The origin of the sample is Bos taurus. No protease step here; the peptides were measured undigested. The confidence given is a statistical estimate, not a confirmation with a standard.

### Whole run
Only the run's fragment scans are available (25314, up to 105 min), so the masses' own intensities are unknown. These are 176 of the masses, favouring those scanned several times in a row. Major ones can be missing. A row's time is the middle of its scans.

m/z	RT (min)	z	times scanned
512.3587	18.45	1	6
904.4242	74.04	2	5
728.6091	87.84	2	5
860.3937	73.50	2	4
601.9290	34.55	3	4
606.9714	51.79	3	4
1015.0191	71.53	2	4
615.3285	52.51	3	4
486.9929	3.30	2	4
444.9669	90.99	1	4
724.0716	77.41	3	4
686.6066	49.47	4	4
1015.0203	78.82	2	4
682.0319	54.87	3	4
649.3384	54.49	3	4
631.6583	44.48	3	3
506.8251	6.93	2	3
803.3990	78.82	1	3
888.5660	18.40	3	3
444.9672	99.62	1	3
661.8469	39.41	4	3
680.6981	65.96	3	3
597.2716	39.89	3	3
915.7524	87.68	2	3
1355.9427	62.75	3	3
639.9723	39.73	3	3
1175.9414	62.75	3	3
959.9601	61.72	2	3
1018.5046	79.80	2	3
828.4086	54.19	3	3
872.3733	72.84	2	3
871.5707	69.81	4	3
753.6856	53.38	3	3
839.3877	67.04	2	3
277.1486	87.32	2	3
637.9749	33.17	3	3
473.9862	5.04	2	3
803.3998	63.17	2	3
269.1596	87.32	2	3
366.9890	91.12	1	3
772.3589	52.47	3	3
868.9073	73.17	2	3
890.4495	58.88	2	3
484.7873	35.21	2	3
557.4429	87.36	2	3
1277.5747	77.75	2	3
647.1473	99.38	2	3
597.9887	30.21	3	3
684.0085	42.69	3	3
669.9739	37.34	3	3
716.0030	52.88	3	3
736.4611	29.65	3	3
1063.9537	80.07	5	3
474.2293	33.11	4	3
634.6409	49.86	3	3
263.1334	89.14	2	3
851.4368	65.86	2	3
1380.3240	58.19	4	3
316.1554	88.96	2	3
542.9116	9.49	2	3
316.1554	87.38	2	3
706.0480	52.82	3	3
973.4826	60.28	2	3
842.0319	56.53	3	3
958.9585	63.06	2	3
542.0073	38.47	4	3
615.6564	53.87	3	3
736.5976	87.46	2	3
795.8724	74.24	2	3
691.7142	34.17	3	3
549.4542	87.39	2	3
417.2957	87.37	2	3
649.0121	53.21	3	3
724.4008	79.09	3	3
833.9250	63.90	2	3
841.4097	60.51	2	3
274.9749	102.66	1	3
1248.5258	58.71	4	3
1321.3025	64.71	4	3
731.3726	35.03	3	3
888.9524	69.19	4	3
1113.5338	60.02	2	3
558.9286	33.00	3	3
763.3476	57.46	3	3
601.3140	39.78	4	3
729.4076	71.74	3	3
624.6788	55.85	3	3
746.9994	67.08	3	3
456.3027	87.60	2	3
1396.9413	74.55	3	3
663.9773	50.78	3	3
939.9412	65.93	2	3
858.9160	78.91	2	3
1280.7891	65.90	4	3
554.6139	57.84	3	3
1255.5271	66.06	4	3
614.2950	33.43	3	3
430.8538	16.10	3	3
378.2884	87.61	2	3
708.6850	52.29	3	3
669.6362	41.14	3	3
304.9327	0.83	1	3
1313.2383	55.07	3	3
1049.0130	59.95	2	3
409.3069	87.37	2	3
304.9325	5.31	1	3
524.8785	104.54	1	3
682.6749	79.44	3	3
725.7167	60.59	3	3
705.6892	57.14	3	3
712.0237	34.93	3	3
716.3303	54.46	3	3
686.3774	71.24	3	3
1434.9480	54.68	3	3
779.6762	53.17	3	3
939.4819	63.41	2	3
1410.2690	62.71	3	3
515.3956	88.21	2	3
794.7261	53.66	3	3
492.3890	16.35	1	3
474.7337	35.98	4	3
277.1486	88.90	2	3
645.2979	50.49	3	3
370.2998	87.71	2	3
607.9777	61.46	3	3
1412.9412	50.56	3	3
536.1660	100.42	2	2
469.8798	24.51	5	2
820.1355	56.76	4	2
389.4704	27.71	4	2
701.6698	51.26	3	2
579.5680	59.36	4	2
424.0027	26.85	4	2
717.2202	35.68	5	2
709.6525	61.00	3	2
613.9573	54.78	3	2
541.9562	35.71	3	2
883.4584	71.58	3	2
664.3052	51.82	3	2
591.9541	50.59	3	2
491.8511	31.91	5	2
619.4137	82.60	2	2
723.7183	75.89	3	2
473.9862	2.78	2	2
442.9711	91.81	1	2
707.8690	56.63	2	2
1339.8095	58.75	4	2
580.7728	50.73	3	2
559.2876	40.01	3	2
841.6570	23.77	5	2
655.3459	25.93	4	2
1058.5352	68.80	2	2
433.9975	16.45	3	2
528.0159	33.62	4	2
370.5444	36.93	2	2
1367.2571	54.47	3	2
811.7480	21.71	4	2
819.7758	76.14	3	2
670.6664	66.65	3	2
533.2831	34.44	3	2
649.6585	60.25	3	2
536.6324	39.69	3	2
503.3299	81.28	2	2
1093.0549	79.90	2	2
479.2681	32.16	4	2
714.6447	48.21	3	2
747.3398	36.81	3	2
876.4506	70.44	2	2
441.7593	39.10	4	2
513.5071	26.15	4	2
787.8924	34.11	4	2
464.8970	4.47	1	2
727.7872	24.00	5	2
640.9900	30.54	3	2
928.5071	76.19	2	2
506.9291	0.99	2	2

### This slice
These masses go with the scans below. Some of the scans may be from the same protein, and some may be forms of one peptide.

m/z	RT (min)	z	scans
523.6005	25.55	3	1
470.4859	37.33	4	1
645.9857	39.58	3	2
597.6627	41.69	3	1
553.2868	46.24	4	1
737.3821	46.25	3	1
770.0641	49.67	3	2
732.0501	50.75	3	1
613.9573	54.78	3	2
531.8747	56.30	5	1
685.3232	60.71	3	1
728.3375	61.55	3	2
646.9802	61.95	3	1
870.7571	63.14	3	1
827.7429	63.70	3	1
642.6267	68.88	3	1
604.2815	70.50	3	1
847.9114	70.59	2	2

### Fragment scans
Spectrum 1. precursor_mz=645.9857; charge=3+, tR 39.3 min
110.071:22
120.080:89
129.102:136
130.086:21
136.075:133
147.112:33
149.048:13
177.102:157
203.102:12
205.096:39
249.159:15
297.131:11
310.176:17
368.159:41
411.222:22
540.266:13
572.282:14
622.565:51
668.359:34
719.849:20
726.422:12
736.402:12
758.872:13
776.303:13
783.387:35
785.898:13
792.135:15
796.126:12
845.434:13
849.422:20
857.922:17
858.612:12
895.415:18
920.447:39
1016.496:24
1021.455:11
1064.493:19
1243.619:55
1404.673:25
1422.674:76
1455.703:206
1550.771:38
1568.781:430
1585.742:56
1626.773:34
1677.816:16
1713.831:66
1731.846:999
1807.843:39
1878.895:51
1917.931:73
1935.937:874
Sequences that fit:
#1 GFYIYRLCHDKETYK (99%)
From: Integral membrane protein 2B (ITM2B, Q3T0P7)
Peak labels:
y13	1731.846
parent	1935.937
y12	1568.781
y11	1455.703
a2	177.102
y1-18	129.102
Imm-Y	136.075
Imm-F	120.080
y13-18	1713.831
y14	1878.895
b3	368.159
b2	205.096
y7	920.447
y12-18	1550.771
y6	783.387
b13	1626.773
y5	668.359
y1	147.112
b8	1016.496
Imm-H	110.071
y3	411.222
y1-17	130.086
y11-17^2	719.849
b14^2	895.415
y2	310.176
y13-17^2	857.922
y4	540.266

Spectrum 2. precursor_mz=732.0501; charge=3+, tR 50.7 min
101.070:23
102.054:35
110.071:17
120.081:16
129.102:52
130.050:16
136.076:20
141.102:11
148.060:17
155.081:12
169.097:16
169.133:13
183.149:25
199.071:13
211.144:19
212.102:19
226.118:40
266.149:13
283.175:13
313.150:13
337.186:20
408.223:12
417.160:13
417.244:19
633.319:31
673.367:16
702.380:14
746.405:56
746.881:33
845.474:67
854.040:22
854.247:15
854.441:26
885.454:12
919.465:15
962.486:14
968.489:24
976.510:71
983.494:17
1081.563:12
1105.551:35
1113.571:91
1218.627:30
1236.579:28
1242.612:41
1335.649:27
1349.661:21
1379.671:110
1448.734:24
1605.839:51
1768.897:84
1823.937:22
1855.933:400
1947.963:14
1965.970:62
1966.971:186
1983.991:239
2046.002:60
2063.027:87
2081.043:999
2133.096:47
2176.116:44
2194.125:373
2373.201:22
Sequences that fit:
#1 LPQSYLIHEHMVITDRIE (99%)
From: Integral membrane protein 2B (ITM2B, Q3T0P7)
Peak labels:
y17	2081.043
y15	1855.933
parent	2194.125
y16	1983.991
y16-17	1966.971
y11	1379.671
y9	1113.571
y17-18	2063.027
y14	1768.897
y8	976.510
y7	845.474
y16-18	1965.970
y6	746.405
y13	1605.839
y10	1242.612
internal-PQ	226.118
Imm-E	102.054
y12^2	746.881
y5	633.319
b10	1218.627
a2	183.149
b12	1448.734
Imm-Q	101.070
b11	1349.661
Imm-Y	136.076
y3	417.244
b2	211.144
y16-18^2	983.494
y1	148.060
Imm-H	110.071
y1-18	130.050
y15-18^2	919.465
b6	702.380
internal-PQS	313.150
b9	1081.563
b4-18	408.223

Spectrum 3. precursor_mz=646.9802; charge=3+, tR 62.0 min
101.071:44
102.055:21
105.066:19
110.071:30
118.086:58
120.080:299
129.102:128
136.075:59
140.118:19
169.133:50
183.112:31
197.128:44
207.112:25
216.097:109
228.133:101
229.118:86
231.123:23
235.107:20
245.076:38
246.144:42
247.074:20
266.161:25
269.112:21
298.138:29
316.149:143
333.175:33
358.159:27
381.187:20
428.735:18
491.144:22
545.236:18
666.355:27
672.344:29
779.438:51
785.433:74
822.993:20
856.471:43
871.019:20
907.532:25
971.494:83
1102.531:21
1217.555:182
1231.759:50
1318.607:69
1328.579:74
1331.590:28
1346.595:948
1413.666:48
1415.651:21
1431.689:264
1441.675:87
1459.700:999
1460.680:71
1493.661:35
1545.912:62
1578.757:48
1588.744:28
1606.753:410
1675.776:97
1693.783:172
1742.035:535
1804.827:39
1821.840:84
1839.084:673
Sequences that fit:
#1 KHDKYLADMDELFSQV (99%)
From: E3 ubiquitin-protein ligase CHIP (STUB1, E1B7G3)
Peak labels:
b11	1346.595
b13	1606.753
Imm-F	120.080
b10	1217.555
b14	1693.783
y3-17	316.149
internal-SQ	216.097
y2-18	228.133
b14-18	1675.776
b12-18	1441.675
y2-17	229.118
b15	1821.840
b8	971.494
b11-18	1328.579
b6	785.433
a11	1318.607
Imm-Y	136.075
y1	118.086
a13	1578.757
Imm-Q	101.071
b7	856.471
y2	246.144
b15-17	1804.827
internal-DE	245.076
y3	333.175
Imm-H	110.071
b5	672.344
b13-18	1588.744
internal-DEL	358.159
b2	266.161
internal-FS-28	207.112
internal-DMDE	491.144
b9	1102.531
Imm-E	102.055
internal-DM	247.074
b3	381.187
internal-FS	235.107
b7^2	428.735

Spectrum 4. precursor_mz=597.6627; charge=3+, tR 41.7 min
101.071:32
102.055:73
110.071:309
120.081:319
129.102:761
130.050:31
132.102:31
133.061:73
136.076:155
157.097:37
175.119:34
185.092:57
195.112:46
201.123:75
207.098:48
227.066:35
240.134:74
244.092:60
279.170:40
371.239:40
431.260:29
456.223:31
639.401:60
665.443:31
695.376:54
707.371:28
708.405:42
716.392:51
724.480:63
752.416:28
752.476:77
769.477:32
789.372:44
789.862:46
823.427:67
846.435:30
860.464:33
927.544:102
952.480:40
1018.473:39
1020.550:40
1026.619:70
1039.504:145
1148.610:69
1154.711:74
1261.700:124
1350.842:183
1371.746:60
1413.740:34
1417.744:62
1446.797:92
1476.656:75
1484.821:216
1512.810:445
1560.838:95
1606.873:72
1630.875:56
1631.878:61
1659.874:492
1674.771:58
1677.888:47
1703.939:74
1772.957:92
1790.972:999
Sequences that fit:
#1 SPGRKLISEDSRSVFL (99%)
From: Interleukin 21 receptor (IL21R, E1BBE5)
Peak labels:
parent	1790.972
b15	1659.874
b14	1512.810
Imm-F	120.081
a14	1484.821
y9	1039.504
b7	752.476
y15	1703.939
Imm-E	102.055
y7	823.427
a7	724.480
a15	1631.878
b2	185.092
y6	708.405
y8	952.480
y2	279.170
a2	157.097
b13	1413.740
internal-PGRKLI	665.443
y1	132.102
b13^2	707.371

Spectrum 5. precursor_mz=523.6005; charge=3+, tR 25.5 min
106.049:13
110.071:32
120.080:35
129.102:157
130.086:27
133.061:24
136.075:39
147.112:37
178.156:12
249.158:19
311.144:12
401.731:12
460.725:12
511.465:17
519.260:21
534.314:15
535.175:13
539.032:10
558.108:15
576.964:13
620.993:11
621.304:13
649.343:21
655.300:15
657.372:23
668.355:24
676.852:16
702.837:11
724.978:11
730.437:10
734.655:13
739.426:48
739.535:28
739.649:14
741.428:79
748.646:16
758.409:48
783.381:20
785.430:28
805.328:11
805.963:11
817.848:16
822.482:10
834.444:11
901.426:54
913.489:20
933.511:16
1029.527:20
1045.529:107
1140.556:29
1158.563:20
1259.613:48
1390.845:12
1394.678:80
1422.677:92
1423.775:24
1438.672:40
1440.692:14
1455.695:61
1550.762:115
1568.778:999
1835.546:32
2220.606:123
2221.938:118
Relative to scan 1, this peptide measures about 367.16 Da lighter. The peaks in common include scan 1's y1, y5, y6 and y11. Moved by the same mass: scan 1's b8 to 649.343 (b5 here), b13 to 1259.613 (b10 here).
Sequences that fit:
#1 IYRLCHDKETYK (99%)
From: Integral membrane protein 2B (ITM2B, Q3T0P7)
Peak labels:
parent	1568.778
y1-18	129.102
b11	1422.677
a11	1394.678
y11	1455.695
b7	901.426
b10	1259.613
y11-17	1438.672
Imm-Y	136.075
y1	147.112
Imm-H	110.071
b9-18	1140.556
y1-17	130.086
y5	668.355
b5	649.343
y6	783.381
b9	1158.563
b8	1029.527
a2	249.158
b10-18^2	621.304
y7^2	460.725
b11-18^2	702.837

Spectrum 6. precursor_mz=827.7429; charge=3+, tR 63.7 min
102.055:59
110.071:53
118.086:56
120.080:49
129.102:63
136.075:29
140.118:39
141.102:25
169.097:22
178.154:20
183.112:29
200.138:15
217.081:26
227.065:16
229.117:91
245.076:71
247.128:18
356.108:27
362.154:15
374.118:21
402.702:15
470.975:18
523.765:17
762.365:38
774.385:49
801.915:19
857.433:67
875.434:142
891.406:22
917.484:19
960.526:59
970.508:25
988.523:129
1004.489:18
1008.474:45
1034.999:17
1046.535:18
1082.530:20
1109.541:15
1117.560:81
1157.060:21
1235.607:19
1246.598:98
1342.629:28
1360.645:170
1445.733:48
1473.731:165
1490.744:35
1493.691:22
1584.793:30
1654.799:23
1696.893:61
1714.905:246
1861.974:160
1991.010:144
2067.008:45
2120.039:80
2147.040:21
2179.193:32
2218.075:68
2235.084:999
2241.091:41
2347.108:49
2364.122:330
Sequences that fit:
#1 APASRYQTIEENIKIFEEDEV (99%)
From: Integral membrane protein 2B (ITM2B, Q3T0P7)
Peak labels:
b19	2235.084
b20	2364.122
b15	1714.905
b12	1360.645
b13	1473.731
b16	1861.974
b17	1991.010
b8	875.434
b9	988.523
b11	1246.598
y2-18	229.117
b10	1117.560
b18	2120.039
internal-ED	245.076
b19-17	2218.075
b15-18	1696.893
Imm-E	102.055
a9	960.526
y1	118.086
b7	774.385
Imm-F	120.080
b20-17	2347.108
a13	1445.733
y8	1008.474
b14-17	1584.793
Imm-Y	136.075
b12-18	1342.629
internal-EED-18	356.108
internal-ED-28	217.081
b9-18	970.508
a2	141.102
y12	1493.691
b2	169.097
y19^2	1157.060
internal-EED	374.118
y10	1235.607
y2	247.128
internal-ED-18	227.065
y3	362.154
b19-17^2	1109.541

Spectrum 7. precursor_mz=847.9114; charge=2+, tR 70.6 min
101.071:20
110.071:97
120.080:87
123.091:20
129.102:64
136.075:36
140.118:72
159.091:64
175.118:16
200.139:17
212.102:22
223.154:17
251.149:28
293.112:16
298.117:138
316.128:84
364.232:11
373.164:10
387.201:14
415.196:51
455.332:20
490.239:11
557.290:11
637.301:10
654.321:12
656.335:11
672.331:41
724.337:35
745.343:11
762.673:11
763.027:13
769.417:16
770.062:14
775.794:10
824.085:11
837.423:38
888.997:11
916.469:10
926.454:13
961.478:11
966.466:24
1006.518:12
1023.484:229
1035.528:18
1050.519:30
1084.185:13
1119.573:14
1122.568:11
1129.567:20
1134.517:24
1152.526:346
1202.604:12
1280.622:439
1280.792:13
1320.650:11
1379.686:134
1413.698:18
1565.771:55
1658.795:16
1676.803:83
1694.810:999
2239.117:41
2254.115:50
Sequences that fit:
#1 [+42.0106]-SWVKEGELSFWER (99%)
From: Alkyl transferase (DHDDS, A0AAA9RV84)
Peak labels:
parent	1694.810
y10	1280.622
y9	1152.526
y8	1023.484
b2-18	298.117
y11	1379.686
Imm-F	120.080
b2	316.128
Imm-W	159.091
y12	1565.771
b3	415.196
b5	672.331
y6	837.423
y5	724.337
y9-18	1134.517
y7	966.466
y1	175.118
a3	387.201
b5-18	654.321
y3	490.239
y4	637.301

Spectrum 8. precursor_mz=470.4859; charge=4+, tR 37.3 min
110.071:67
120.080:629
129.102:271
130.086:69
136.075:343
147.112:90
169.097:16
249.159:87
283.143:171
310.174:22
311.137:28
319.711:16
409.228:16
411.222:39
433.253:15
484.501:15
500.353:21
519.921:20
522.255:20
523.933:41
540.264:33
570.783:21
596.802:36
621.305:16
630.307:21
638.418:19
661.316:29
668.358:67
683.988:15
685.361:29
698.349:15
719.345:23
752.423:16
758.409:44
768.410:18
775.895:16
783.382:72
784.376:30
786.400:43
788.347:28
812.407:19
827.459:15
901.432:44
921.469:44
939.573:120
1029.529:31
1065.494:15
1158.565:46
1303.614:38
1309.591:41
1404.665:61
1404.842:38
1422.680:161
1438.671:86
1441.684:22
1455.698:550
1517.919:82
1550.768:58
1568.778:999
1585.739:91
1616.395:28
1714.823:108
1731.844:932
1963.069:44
Against scan 1, the neutral mass is about 57.02 Da lighter. The peaks in common include scan 1's y2, y3, y4, y5, y6, y11, y12 and y13. Shifted by that mass: scan 1's b3 to 311.137 (b2 here).
Sequences that fit:
#1 FYIYRLCHDKETYK (99%)
From: Integral membrane protein 2B (ITM2B, Q3T0P7)
Peak labels:
y12	1568.778
y13	1731.844
Imm-F	120.080
y11	1455.698
Imm-Y	136.075
y1-18	129.102
a2	283.143
y1	147.112
y11-17	1438.671
y6	783.382
y1-17	130.086
Imm-H	110.071
y5	668.358
y12-18	1550.768
y3	411.222
y4	540.264
b2	311.137
y11-18^2	719.345
y2	310.174
y4-18	522.255
y12-18^2	775.895
internal-IYR	433.253

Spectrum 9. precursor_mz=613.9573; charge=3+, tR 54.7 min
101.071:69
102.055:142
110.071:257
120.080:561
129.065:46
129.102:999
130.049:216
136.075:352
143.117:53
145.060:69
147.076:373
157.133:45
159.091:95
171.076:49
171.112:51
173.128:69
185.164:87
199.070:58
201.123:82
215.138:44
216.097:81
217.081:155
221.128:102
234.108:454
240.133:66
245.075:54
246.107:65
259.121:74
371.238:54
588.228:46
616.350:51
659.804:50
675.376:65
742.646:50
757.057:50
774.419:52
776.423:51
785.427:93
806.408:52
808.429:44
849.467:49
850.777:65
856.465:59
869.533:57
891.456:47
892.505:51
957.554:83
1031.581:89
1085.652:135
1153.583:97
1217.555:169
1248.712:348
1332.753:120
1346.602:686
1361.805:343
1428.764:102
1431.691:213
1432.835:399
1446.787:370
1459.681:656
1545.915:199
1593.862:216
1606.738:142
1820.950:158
Compared with scan 3, this peptide measures about 99.07 Da lighter. Recurring here: that scan's b6, b7, b10, b11 and b13. Moved by the same mass: that scan's y2 to 147.076 (y1 here), y3 to 234.108 (y2 here).
Sequences that fit:
#1 KHDKYLADMDELFSQ (99%)
From: E3 ubiquitin-protein ligase CHIP (STUB1, E1B7G3)
Peak labels:
b11	1346.602
b12	1459.681
Imm-F	120.080
y2	234.108
y1	147.076
Imm-Y	136.075
Imm-H	110.071
y1-17	130.049
a12	1431.691
b10	1217.555
y2-17	217.081
Imm-E	102.055
b13	1606.738
b6	785.427
y2-18	216.097
Imm-Q	101.071
b7	856.465
internal-DE	245.075
y1-18	129.065

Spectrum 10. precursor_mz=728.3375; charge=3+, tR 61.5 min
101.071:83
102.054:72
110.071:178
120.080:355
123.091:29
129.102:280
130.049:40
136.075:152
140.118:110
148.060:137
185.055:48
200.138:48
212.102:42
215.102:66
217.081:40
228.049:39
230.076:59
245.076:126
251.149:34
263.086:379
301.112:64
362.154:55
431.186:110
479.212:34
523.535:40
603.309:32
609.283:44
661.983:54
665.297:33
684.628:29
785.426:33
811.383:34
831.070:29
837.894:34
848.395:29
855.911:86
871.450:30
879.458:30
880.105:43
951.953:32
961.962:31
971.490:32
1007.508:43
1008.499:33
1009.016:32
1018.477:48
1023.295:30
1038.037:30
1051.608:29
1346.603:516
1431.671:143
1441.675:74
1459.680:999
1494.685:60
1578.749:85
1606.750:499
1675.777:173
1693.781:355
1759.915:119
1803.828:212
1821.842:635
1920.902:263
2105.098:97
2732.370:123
Against scan 3, the neutral mass is about 244.07 Da heavier. Recurring here: that scan's b6, b8, b11, b13, b14 and b15. Shifted by that mass: that scan's y1 to 362.154 (y3 here).
Sequences that fit:
#1 KHDKYLADMDELFSQVDE (99%)
From: E3 ubiquitin-protein ligase CHIP (STUB1, E1B7G3)
Peak labels:
b12	1459.680
b15	1821.842
b11	1346.603
b13	1606.750
y2	263.086
Imm-F	120.080
b14	1693.781
b16	1920.902
b15-18	1803.828
Imm-H	110.071
b14-18	1675.777
Imm-Y	136.075
y1	148.060
y2-18	245.076
a13	1578.749
Imm-Q	101.071
b12-18	1441.675
Imm-E	102.054
internal-VD	215.102
y3	362.154
b17^2	1018.477
b10^2	609.283
y1-18	130.049
b6	785.426
b8	971.490
b16-18^2	951.953

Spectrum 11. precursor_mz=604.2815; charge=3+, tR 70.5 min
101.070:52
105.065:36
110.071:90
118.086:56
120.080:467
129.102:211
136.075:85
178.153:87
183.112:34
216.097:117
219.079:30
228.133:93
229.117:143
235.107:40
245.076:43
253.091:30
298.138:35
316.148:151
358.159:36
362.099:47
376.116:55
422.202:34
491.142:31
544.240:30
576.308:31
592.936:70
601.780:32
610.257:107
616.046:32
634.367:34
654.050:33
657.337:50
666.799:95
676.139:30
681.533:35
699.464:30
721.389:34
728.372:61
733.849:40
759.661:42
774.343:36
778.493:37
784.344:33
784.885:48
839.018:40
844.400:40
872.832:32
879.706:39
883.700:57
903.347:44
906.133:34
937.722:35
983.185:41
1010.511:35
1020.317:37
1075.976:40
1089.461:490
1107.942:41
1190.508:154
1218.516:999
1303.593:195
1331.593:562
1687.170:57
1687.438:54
Relative to scan 3, this peptide measures about 128.10 Da lighter. Shared peaks include scan 3's y1. Moved by the same mass: scan 3's b3 to 253.091 (b2 here), b6 to 657.337 (b5 here), b7 to 728.372 (b6 here), b10 to 1089.461 (b9 here), b11 to 1218.516 (b10 here).
Sequences that fit:
#1 HDKYLADMDELFSQV (99%)
From: E3 ubiquitin-protein ligase CHIP (STUB1, E1B7G3)
Peak labels:
b10	1218.516
b11	1331.593
b9	1089.461
Imm-F	120.080
a11	1303.593
a10	1190.508
y3-17	316.148
y2-17	229.117
internal-SQ	216.097
y2-18	228.133
Imm-H	110.071
Imm-Y	136.075
b6	728.372
y1	118.086
internal-MDE	376.116
Imm-Q	101.070
b5	657.337
internal-DMD	362.099
internal-DE	245.076
internal-FS	235.107
b13-18^2	774.343
internal-DEL	358.159
b7^2	422.202
y5-17	576.308
internal-DMDE	491.142
b2	253.091

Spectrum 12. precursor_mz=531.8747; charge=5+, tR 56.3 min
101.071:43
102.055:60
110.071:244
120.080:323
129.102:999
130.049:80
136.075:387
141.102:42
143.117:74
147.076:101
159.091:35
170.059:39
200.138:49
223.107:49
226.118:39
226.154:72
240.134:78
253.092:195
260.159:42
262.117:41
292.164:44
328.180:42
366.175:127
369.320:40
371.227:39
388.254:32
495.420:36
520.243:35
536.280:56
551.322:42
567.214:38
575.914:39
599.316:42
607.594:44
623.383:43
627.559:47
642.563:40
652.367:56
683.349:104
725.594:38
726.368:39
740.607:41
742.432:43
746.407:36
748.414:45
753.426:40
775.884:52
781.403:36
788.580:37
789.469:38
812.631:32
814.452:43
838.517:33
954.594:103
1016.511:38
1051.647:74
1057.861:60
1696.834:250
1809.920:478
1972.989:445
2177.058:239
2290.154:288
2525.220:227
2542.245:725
Sequences that fit:
#1 IDHLGFYIYRLCHDKETYKLQ (99%)
From: Integral membrane protein 2B (ITM2B, Q3T0P7)
Peak labels:
y20	2542.245
y14	1809.920
y15	1972.989
Imm-Y	136.075
Imm-F	120.080
y18	2290.154
y13	1696.834
Imm-H	110.071
y17	2177.058
y20-17	2525.220
internal-DH	253.092
b3	366.175
b6	683.349
y1	147.076
y1-17	130.049
b4^2	240.134
Imm-E	102.055
y5	652.367
b5	536.280
internal-YK	292.164
Imm-Q	101.071
y4	551.322
y2	260.159
y17^3	726.368
y3-17	371.227
y6	781.403
y3	388.254

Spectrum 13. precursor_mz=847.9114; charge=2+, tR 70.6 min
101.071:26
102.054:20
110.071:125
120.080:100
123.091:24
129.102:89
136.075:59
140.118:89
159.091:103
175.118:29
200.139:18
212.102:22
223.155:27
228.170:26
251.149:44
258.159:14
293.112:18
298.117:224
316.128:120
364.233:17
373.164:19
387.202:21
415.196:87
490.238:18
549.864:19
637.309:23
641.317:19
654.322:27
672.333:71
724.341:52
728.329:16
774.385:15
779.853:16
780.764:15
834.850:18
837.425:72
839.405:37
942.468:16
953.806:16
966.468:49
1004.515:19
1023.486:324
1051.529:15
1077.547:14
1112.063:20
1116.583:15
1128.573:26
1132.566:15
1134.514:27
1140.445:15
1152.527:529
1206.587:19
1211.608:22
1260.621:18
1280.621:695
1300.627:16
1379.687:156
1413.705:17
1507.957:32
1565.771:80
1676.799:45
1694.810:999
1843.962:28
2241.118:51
The same precursor as scan 7 and at about the same time. The peaks in common include that scan's y5, y6, y7, y8, y9, y10, y11 and y12.
Sequences that fit:
#1 [+42.0106]-SWVKEGELSFWER (99%)
From: Alkyl transferase (DHDDS, A0AAA9RV84)
Peak labels:
parent	1694.810
y10	1280.621
y9	1152.527
y8	1023.486
b2-18	298.117
y11	1379.687
b2	316.128
Imm-W	159.091
Imm-F	120.080
b3	415.196
y12	1565.771
y6	837.425
b5	672.333
y5	724.341
y7	966.468
parent-17^2	839.405
y1	175.118
y9-18	1134.514
b5-18	654.322
internal-VK	228.170
y4	637.309
a3	387.202
a1	102.054
y3	490.238
y12-18^2	774.385

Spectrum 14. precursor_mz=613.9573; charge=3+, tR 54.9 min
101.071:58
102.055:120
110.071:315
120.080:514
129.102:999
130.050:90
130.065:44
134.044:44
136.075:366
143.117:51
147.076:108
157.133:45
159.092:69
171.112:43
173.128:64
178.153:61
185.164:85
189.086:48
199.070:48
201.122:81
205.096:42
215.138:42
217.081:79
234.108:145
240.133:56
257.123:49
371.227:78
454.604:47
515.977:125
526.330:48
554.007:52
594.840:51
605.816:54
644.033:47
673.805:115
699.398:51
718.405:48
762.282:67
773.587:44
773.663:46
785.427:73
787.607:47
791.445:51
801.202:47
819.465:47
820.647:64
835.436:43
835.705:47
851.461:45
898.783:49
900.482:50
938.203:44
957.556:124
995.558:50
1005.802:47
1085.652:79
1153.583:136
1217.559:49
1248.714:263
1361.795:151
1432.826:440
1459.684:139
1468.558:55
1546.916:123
Same precursor as scan 9 and at about the same time. Recurring here: that scan's b6, b10, b12, y1 and y2.
Sequences that fit:
#1 KHDKYLADMDELFSQ (90%)
From: E3 ubiquitin-protein ligase CHIP (STUB1, E1B7G3)
Peak labels:
Imm-F	120.080
Imm-Y	136.075
Imm-H	110.071
y2	234.108
b12	1459.684
Imm-E	102.055
b11^2	673.805
y1	147.076
y1-17	130.050
y2-17	217.081
b6	785.427
Imm-Q	101.071
b10	1217.559

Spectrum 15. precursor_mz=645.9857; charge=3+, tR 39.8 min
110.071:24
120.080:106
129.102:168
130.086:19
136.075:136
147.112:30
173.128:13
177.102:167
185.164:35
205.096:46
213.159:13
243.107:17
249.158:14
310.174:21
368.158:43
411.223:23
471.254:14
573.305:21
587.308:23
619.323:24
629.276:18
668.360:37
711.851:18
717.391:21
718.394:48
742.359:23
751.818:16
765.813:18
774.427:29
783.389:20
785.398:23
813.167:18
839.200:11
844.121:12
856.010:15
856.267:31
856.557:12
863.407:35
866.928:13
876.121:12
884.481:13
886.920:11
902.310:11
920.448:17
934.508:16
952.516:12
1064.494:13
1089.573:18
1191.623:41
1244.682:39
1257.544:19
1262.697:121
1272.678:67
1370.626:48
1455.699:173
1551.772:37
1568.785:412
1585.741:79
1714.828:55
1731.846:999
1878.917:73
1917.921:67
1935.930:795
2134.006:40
Same precursor as scan 1. Recurring here: scan 1's y3, y5, y6, y7, y11, y12, y13 and y14.
Sequences that fit:
#1 GFYIYRLCHDKETYK (99%)
From: Integral membrane protein 2B (ITM2B, Q3T0P7)
Peak labels:
y13	1731.846
parent	1935.930
y12	1568.785
y11	1455.699
y1-18	129.102
a2	177.102
Imm-Y	136.075
Imm-F	120.080
y14	1878.917
y13-17	1714.828
b2	205.096
b3	368.158
y5	668.360
y1	147.112
Imm-H	110.071
y3	411.223
y2	310.174
y6	783.389
y1-17	130.086
y7	920.448

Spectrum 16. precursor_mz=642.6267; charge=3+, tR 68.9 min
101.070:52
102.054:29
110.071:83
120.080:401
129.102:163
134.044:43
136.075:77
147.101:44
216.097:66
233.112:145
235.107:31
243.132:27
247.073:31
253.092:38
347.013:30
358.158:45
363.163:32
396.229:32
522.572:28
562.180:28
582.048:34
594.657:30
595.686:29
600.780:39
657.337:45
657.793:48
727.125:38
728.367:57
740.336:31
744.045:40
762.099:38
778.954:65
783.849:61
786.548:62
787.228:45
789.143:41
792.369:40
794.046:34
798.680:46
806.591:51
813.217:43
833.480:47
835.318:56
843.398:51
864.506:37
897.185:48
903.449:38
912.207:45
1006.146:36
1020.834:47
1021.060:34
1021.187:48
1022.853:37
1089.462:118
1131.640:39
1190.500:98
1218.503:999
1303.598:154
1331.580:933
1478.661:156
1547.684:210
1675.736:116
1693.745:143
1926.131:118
Compared with scan 11, this peptide measures about 115.04 Da heavier. Shared peaks include that scan's b2, b5, b6, b9, b10 and b11.
Sequences that fit:
#1 HDKYLADMDELFSQVD (99%)
From: E3 ubiquitin-protein ligase CHIP (STUB1, E1B7G3)
Peak labels:
b10	1218.503
b11	1331.580
Imm-F	120.080
b13-18	1547.684
b12	1478.661
a11	1303.598
y2	233.112
b14	1693.745
b9	1089.462
b14-18	1675.736
Imm-H	110.071
Imm-Y	136.075
internal-SQ	216.097
b6	728.367
Imm-Q	101.070
b7	843.398
internal-DEL	358.158
b5	657.337
y1	134.044
b2	253.092
internal-FSQ	363.163
internal-FS	235.107
internal-DM	247.073
Imm-E	102.054
internal-EL	243.132

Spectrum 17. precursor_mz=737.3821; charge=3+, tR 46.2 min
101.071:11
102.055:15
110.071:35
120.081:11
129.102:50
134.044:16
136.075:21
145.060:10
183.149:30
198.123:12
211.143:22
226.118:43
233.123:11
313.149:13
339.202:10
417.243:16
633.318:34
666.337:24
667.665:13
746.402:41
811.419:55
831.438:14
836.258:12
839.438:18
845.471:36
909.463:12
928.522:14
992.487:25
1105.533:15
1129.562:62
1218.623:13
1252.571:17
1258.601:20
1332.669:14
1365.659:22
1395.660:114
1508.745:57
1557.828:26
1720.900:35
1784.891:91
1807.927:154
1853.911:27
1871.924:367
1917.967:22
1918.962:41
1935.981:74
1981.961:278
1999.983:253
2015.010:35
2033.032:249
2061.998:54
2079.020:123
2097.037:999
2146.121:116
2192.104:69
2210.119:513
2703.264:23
Against scan 2, the neutral mass is about 16.00 Da heavier. Recurring here: scan 2's b2, b10, y3, y5, y6 and y7. Shifted by that mass: scan 2's b11 to 1365.659, y9 to 1129.562, y10 to 1258.601, y11 to 1395.660, y14 to 1784.891.
Sequences that fit:
#1 LPQSYLIHEHM[+15.9949]VITDRIE (99%)
From: Integral membrane protein 2B (ITM2B, Q3T0P7)
Peak labels:
y17	2097.037
parent	2210.119
y15	1871.924
y16-18	1981.961
y16	1999.983
y17-64	2033.032
y15-64	1807.927
y17-18	2079.020
y11	1395.660
y14	1784.891
y16-64	1935.981
y9	1129.562
y12	1508.745
y13^2	811.419
internal-PQ	226.118
y6	746.402
y7	845.471
Imm-H	110.071
y14-64	1720.900
y5	633.318
a2	183.149
y15-18	1853.911
y13-64	1557.828
b2	211.143
b11	1365.659
Imm-Y	136.075
y10	1258.601
y3	417.243
Imm-E	102.055
b10	1218.623
internal-PQS	313.149
internal-PQ-28	198.123
Imm-Q	101.071
b3	339.202

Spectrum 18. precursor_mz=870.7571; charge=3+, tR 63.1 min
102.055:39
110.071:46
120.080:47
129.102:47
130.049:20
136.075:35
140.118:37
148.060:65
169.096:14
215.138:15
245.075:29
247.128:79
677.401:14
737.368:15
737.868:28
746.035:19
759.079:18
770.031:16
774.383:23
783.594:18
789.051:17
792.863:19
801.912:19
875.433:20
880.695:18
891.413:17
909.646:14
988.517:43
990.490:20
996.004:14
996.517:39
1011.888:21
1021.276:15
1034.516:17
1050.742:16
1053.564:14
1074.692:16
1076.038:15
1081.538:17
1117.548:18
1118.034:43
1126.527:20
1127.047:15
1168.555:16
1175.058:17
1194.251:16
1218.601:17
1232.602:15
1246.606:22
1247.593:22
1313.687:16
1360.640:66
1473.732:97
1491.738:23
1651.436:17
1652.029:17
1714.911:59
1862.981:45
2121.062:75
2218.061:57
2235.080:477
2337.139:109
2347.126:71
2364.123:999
Relative to scan 6, this peptide measures about 129.04 Da heavier. Recurring here: scan 6's b9, b10, b11, b12, b13, b15, b19 and b20. Moved by the same mass: scan 6's y1 to 247.128 (y2 here).
Sequences that fit:
#1 APASRYQTIEENIKIFEEDEVE (99%)
From: Integral membrane protein 2B (ITM2B, Q3T0P7)
Peak labels:
b20	2364.123
b19	2235.080
b13	1473.732
y2	247.128
b20-17	2347.126
b12	1360.640
y1	148.060
b15	1714.911
b19-17	2218.061
Imm-F	120.080
b9	988.517
b19^2	1118.034
Imm-E	102.055
Imm-Y	136.075
internal-ED	245.075
b7	774.383
b11	1246.606
b8	875.433
y1-18	130.049
b10	1117.548
a11	1218.601
internal-TI	215.138
y10-18	1232.602
b13^2	737.368
b17^2	996.004
b2	169.096

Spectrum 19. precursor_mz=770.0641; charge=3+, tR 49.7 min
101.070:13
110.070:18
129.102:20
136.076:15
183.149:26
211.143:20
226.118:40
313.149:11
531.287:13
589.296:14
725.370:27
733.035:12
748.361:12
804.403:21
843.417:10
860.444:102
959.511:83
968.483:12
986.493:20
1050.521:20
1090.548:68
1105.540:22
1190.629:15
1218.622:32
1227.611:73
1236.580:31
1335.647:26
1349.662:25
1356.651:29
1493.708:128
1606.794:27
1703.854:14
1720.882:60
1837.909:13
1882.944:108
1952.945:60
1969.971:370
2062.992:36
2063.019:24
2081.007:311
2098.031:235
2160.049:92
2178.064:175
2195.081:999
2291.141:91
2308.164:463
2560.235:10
Compared with scan 2, the neutral mass is about 114.04 Da heavier. Recurring here: that scan's b2, b10 and b11. Shifted by that mass: scan 2's y3 to 531.287 (y4 here), y6 to 860.444 (y7 here), y7 to 959.511 (y8 here), y8 to 1090.548 (y9 here), y9 to 1227.611 (y10 here).
Sequences that fit:
#1 LPQSYLIHEHMVITDRIEN (99%)
From: Integral membrane protein 2B (ITM2B, Q3T0P7)
Peak labels:
y18	2195.081
parent	2308.164
y16	1969.971
y17-17	2081.007
y17	2098.031
y18-17	2178.064
y12	1493.708
y15	1882.944
y7	860.444
y8	959.511
y10	1227.611
y9	1090.548
y16-17	1952.945
internal-PQ	226.118
b10	1218.622
y11	1356.651
y13	1606.794
a2	183.149
b11	1349.662
b2	211.143
Imm-H	110.070
a10	1190.629
Imm-Y	136.076
b5	589.296
Imm-Q	101.070
y4	531.287
internal-PQS	313.149
y7-17	843.417

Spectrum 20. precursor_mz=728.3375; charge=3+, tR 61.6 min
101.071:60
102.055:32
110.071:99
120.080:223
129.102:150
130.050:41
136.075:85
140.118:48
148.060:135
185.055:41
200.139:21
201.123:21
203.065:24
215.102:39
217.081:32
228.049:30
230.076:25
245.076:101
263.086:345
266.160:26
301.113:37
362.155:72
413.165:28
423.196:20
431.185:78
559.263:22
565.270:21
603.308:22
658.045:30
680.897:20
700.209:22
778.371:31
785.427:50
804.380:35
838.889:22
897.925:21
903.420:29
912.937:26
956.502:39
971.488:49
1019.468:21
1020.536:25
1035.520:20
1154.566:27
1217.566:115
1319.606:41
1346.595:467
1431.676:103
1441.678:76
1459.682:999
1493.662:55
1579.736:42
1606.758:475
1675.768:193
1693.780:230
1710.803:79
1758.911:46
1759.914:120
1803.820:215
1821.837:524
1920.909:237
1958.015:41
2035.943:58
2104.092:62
Same precursor as scan 10 and at about the same time. Shared peaks include that scan's b12, b13, b14, b15, b16, y1, y2 and y3.
Sequences that fit:
#1 KHDKYLADMDELFSQVDE (99%)
From: E3 ubiquitin-protein ligase CHIP (STUB1, E1B7G3)
Peak labels:
b12	1459.682
b15	1821.837
b13	1606.758
b11	1346.595
y2	263.086
b16	1920.909
b14	1693.780
Imm-F	120.080
b15-18	1803.820
b14-18	1675.768
y1	148.060
b10	1217.566
y2-18	245.076
Imm-H	110.071
Imm-Y	136.075
b12-18	1441.678
y3	362.155
Imm-Q	101.071
b17	2035.943
b6	785.427
b8	971.488
y1-18	130.050
internal-VD	215.102
Imm-E	102.055
b2	266.160
b14-17^2	838.889

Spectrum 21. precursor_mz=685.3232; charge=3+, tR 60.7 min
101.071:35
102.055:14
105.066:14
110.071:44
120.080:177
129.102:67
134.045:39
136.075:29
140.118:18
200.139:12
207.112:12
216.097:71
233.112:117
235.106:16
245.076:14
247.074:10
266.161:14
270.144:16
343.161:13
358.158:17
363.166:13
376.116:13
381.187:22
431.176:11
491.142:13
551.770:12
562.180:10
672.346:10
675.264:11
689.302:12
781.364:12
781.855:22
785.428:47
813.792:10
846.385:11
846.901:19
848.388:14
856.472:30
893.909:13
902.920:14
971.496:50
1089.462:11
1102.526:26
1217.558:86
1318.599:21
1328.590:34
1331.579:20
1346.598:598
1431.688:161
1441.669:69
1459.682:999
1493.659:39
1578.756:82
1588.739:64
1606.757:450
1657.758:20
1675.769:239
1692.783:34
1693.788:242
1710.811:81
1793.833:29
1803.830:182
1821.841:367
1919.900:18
Relative to scan 3, the neutral mass is about 115.03 Da heavier. The peaks in common include scan 3's b7, b8, b9, b10, b11, b13, b14 and b15. Moved by the same mass: scan 3's y1 to 233.112 (y2 here).
Sequences that fit:
#1 KHDKYLADMDELFSQVD (99%)
From: E3 ubiquitin-protein ligase CHIP (STUB1, E1B7G3)
Peak labels:
b12	1459.682
b11	1346.598
b13	1606.757
b15	1821.841
b14	1693.788
b14-18	1675.769
b15-18	1803.830
Imm-F	120.080
a12	1431.688
y2	233.112
b10	1217.558
a13	1578.756
internal-SQ	216.097
b12-18	1441.669
b13-18	1588.739
b8	971.496
b6	785.428
Imm-H	110.071
y1	134.045
Imm-Q	101.071
b11-18	1328.590
b7	856.472
Imm-Y	136.075
b9	1102.526
b3	381.187
a11	1318.599
internal-DEL	358.158
internal-FS	235.106
Imm-E	102.055
internal-DE	245.076
b15-17^2	902.920
b2	266.161
internal-FSQ	363.166
internal-MDE	376.116
y3-18	343.161
internal-DMDE	491.142
internal-FS-28	207.112
b9^2	551.770
y4-17	431.176
internal-DM	247.074
b5	672.346

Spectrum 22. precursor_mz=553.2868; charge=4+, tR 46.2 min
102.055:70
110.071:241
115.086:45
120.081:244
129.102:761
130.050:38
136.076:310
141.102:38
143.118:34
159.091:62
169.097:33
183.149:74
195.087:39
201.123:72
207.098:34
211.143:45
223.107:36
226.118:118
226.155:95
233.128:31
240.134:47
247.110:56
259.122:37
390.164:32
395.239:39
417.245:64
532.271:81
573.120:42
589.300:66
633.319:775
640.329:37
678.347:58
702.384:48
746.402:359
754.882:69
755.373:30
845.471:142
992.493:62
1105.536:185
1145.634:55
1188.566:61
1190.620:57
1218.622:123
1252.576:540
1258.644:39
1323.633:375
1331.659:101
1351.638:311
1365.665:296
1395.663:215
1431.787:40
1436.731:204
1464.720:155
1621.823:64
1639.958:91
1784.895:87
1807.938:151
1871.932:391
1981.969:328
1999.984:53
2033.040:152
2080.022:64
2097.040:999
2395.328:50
The same neutral mass as scan 17, in a different charge state and at about the same time. The peaks in common include that scan's y5, y6, y7, y11, y14, y15, y16 and y17.
Sequences that fit:
#1 LPQSYLIHEHM[+15.9949]VITDRIE (99%)
From: Integral membrane protein 2B (ITM2B, Q3T0P7)
Peak labels:
y17	2097.040
y5	633.319
y15	1871.932
y6	746.402
y16-18	1981.969
Imm-Y	136.076
b11	1365.665
Imm-H	110.071
y11	1395.663
a12	1436.731
b12	1464.720
y17-64	2033.040
y15-64	1807.938
y7	845.471
b10	1218.622
internal-PQ	226.118
y11-64	1331.659
y14	1784.895
y4	532.271
a2	183.149
Imm-E	102.055
y12^2	754.882
b5	589.300
y17-17	2080.022
y13	1621.823
y3	417.245
internal-M[+15.9949]V	247.110
y16	1999.984
b6	702.384
b2	211.143
y1-18	130.050

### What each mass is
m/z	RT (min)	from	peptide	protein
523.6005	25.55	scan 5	IYRLCHDKETYK	ITM2B
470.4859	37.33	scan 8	FYIYRLCHDKETYK	ITM2B
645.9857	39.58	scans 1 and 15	GFYIYRLCHDKETYK	ITM2B
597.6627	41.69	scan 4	SPGRKLISEDSRSVFL	IL21R
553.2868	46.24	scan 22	LPQSYLIHEHM[+15.9949]VITDRIE	ITM2B
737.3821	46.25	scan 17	LPQSYLIHEHM[+15.9949]VITDRIE	ITM2B
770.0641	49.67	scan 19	LPQSYLIHEHMVITDRIEN	ITM2B
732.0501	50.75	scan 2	LPQSYLIHEHMVITDRIE	ITM2B
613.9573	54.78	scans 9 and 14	KHDKYLADMDELFSQ	STUB1
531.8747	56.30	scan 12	IDHLGFYIYRLCHDKETYKLQ	ITM2B
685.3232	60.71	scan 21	KHDKYLADMDELFSQVD	STUB1
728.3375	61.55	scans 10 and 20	KHDKYLADMDELFSQVDE	STUB1
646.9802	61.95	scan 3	KHDKYLADMDELFSQV	STUB1
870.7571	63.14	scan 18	APASRYQTIEENIKIFEEDEVE	ITM2B
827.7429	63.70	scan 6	APASRYQTIEENIKIFEEDEV	ITM2B
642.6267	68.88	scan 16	HDKYLADMDELFSQVD	STUB1
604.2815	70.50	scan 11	HDKYLADMDELFSQV	STUB1
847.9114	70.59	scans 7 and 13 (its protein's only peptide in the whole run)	[+42.0106]-SWVKEGELSFWER	DHDDS (rests on one peptide)

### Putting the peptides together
- Scans 1, 2, 5, 6, 8, 12, 15, 17, 18, 19 and 22: 8 peptides of Integral membrane protein 2B (ITM2B, Q3T0P7). These scans cover residues 107-128 and 193-232 of its 266 residues.
- Scans 3, 9, 10, 11, 14, 16, 20 and 21: 6 peptides of E3 ubiquitin-protein ligase CHIP (STUB1, E1B7G3). These scans cover residues 492-509 of its 592 residues.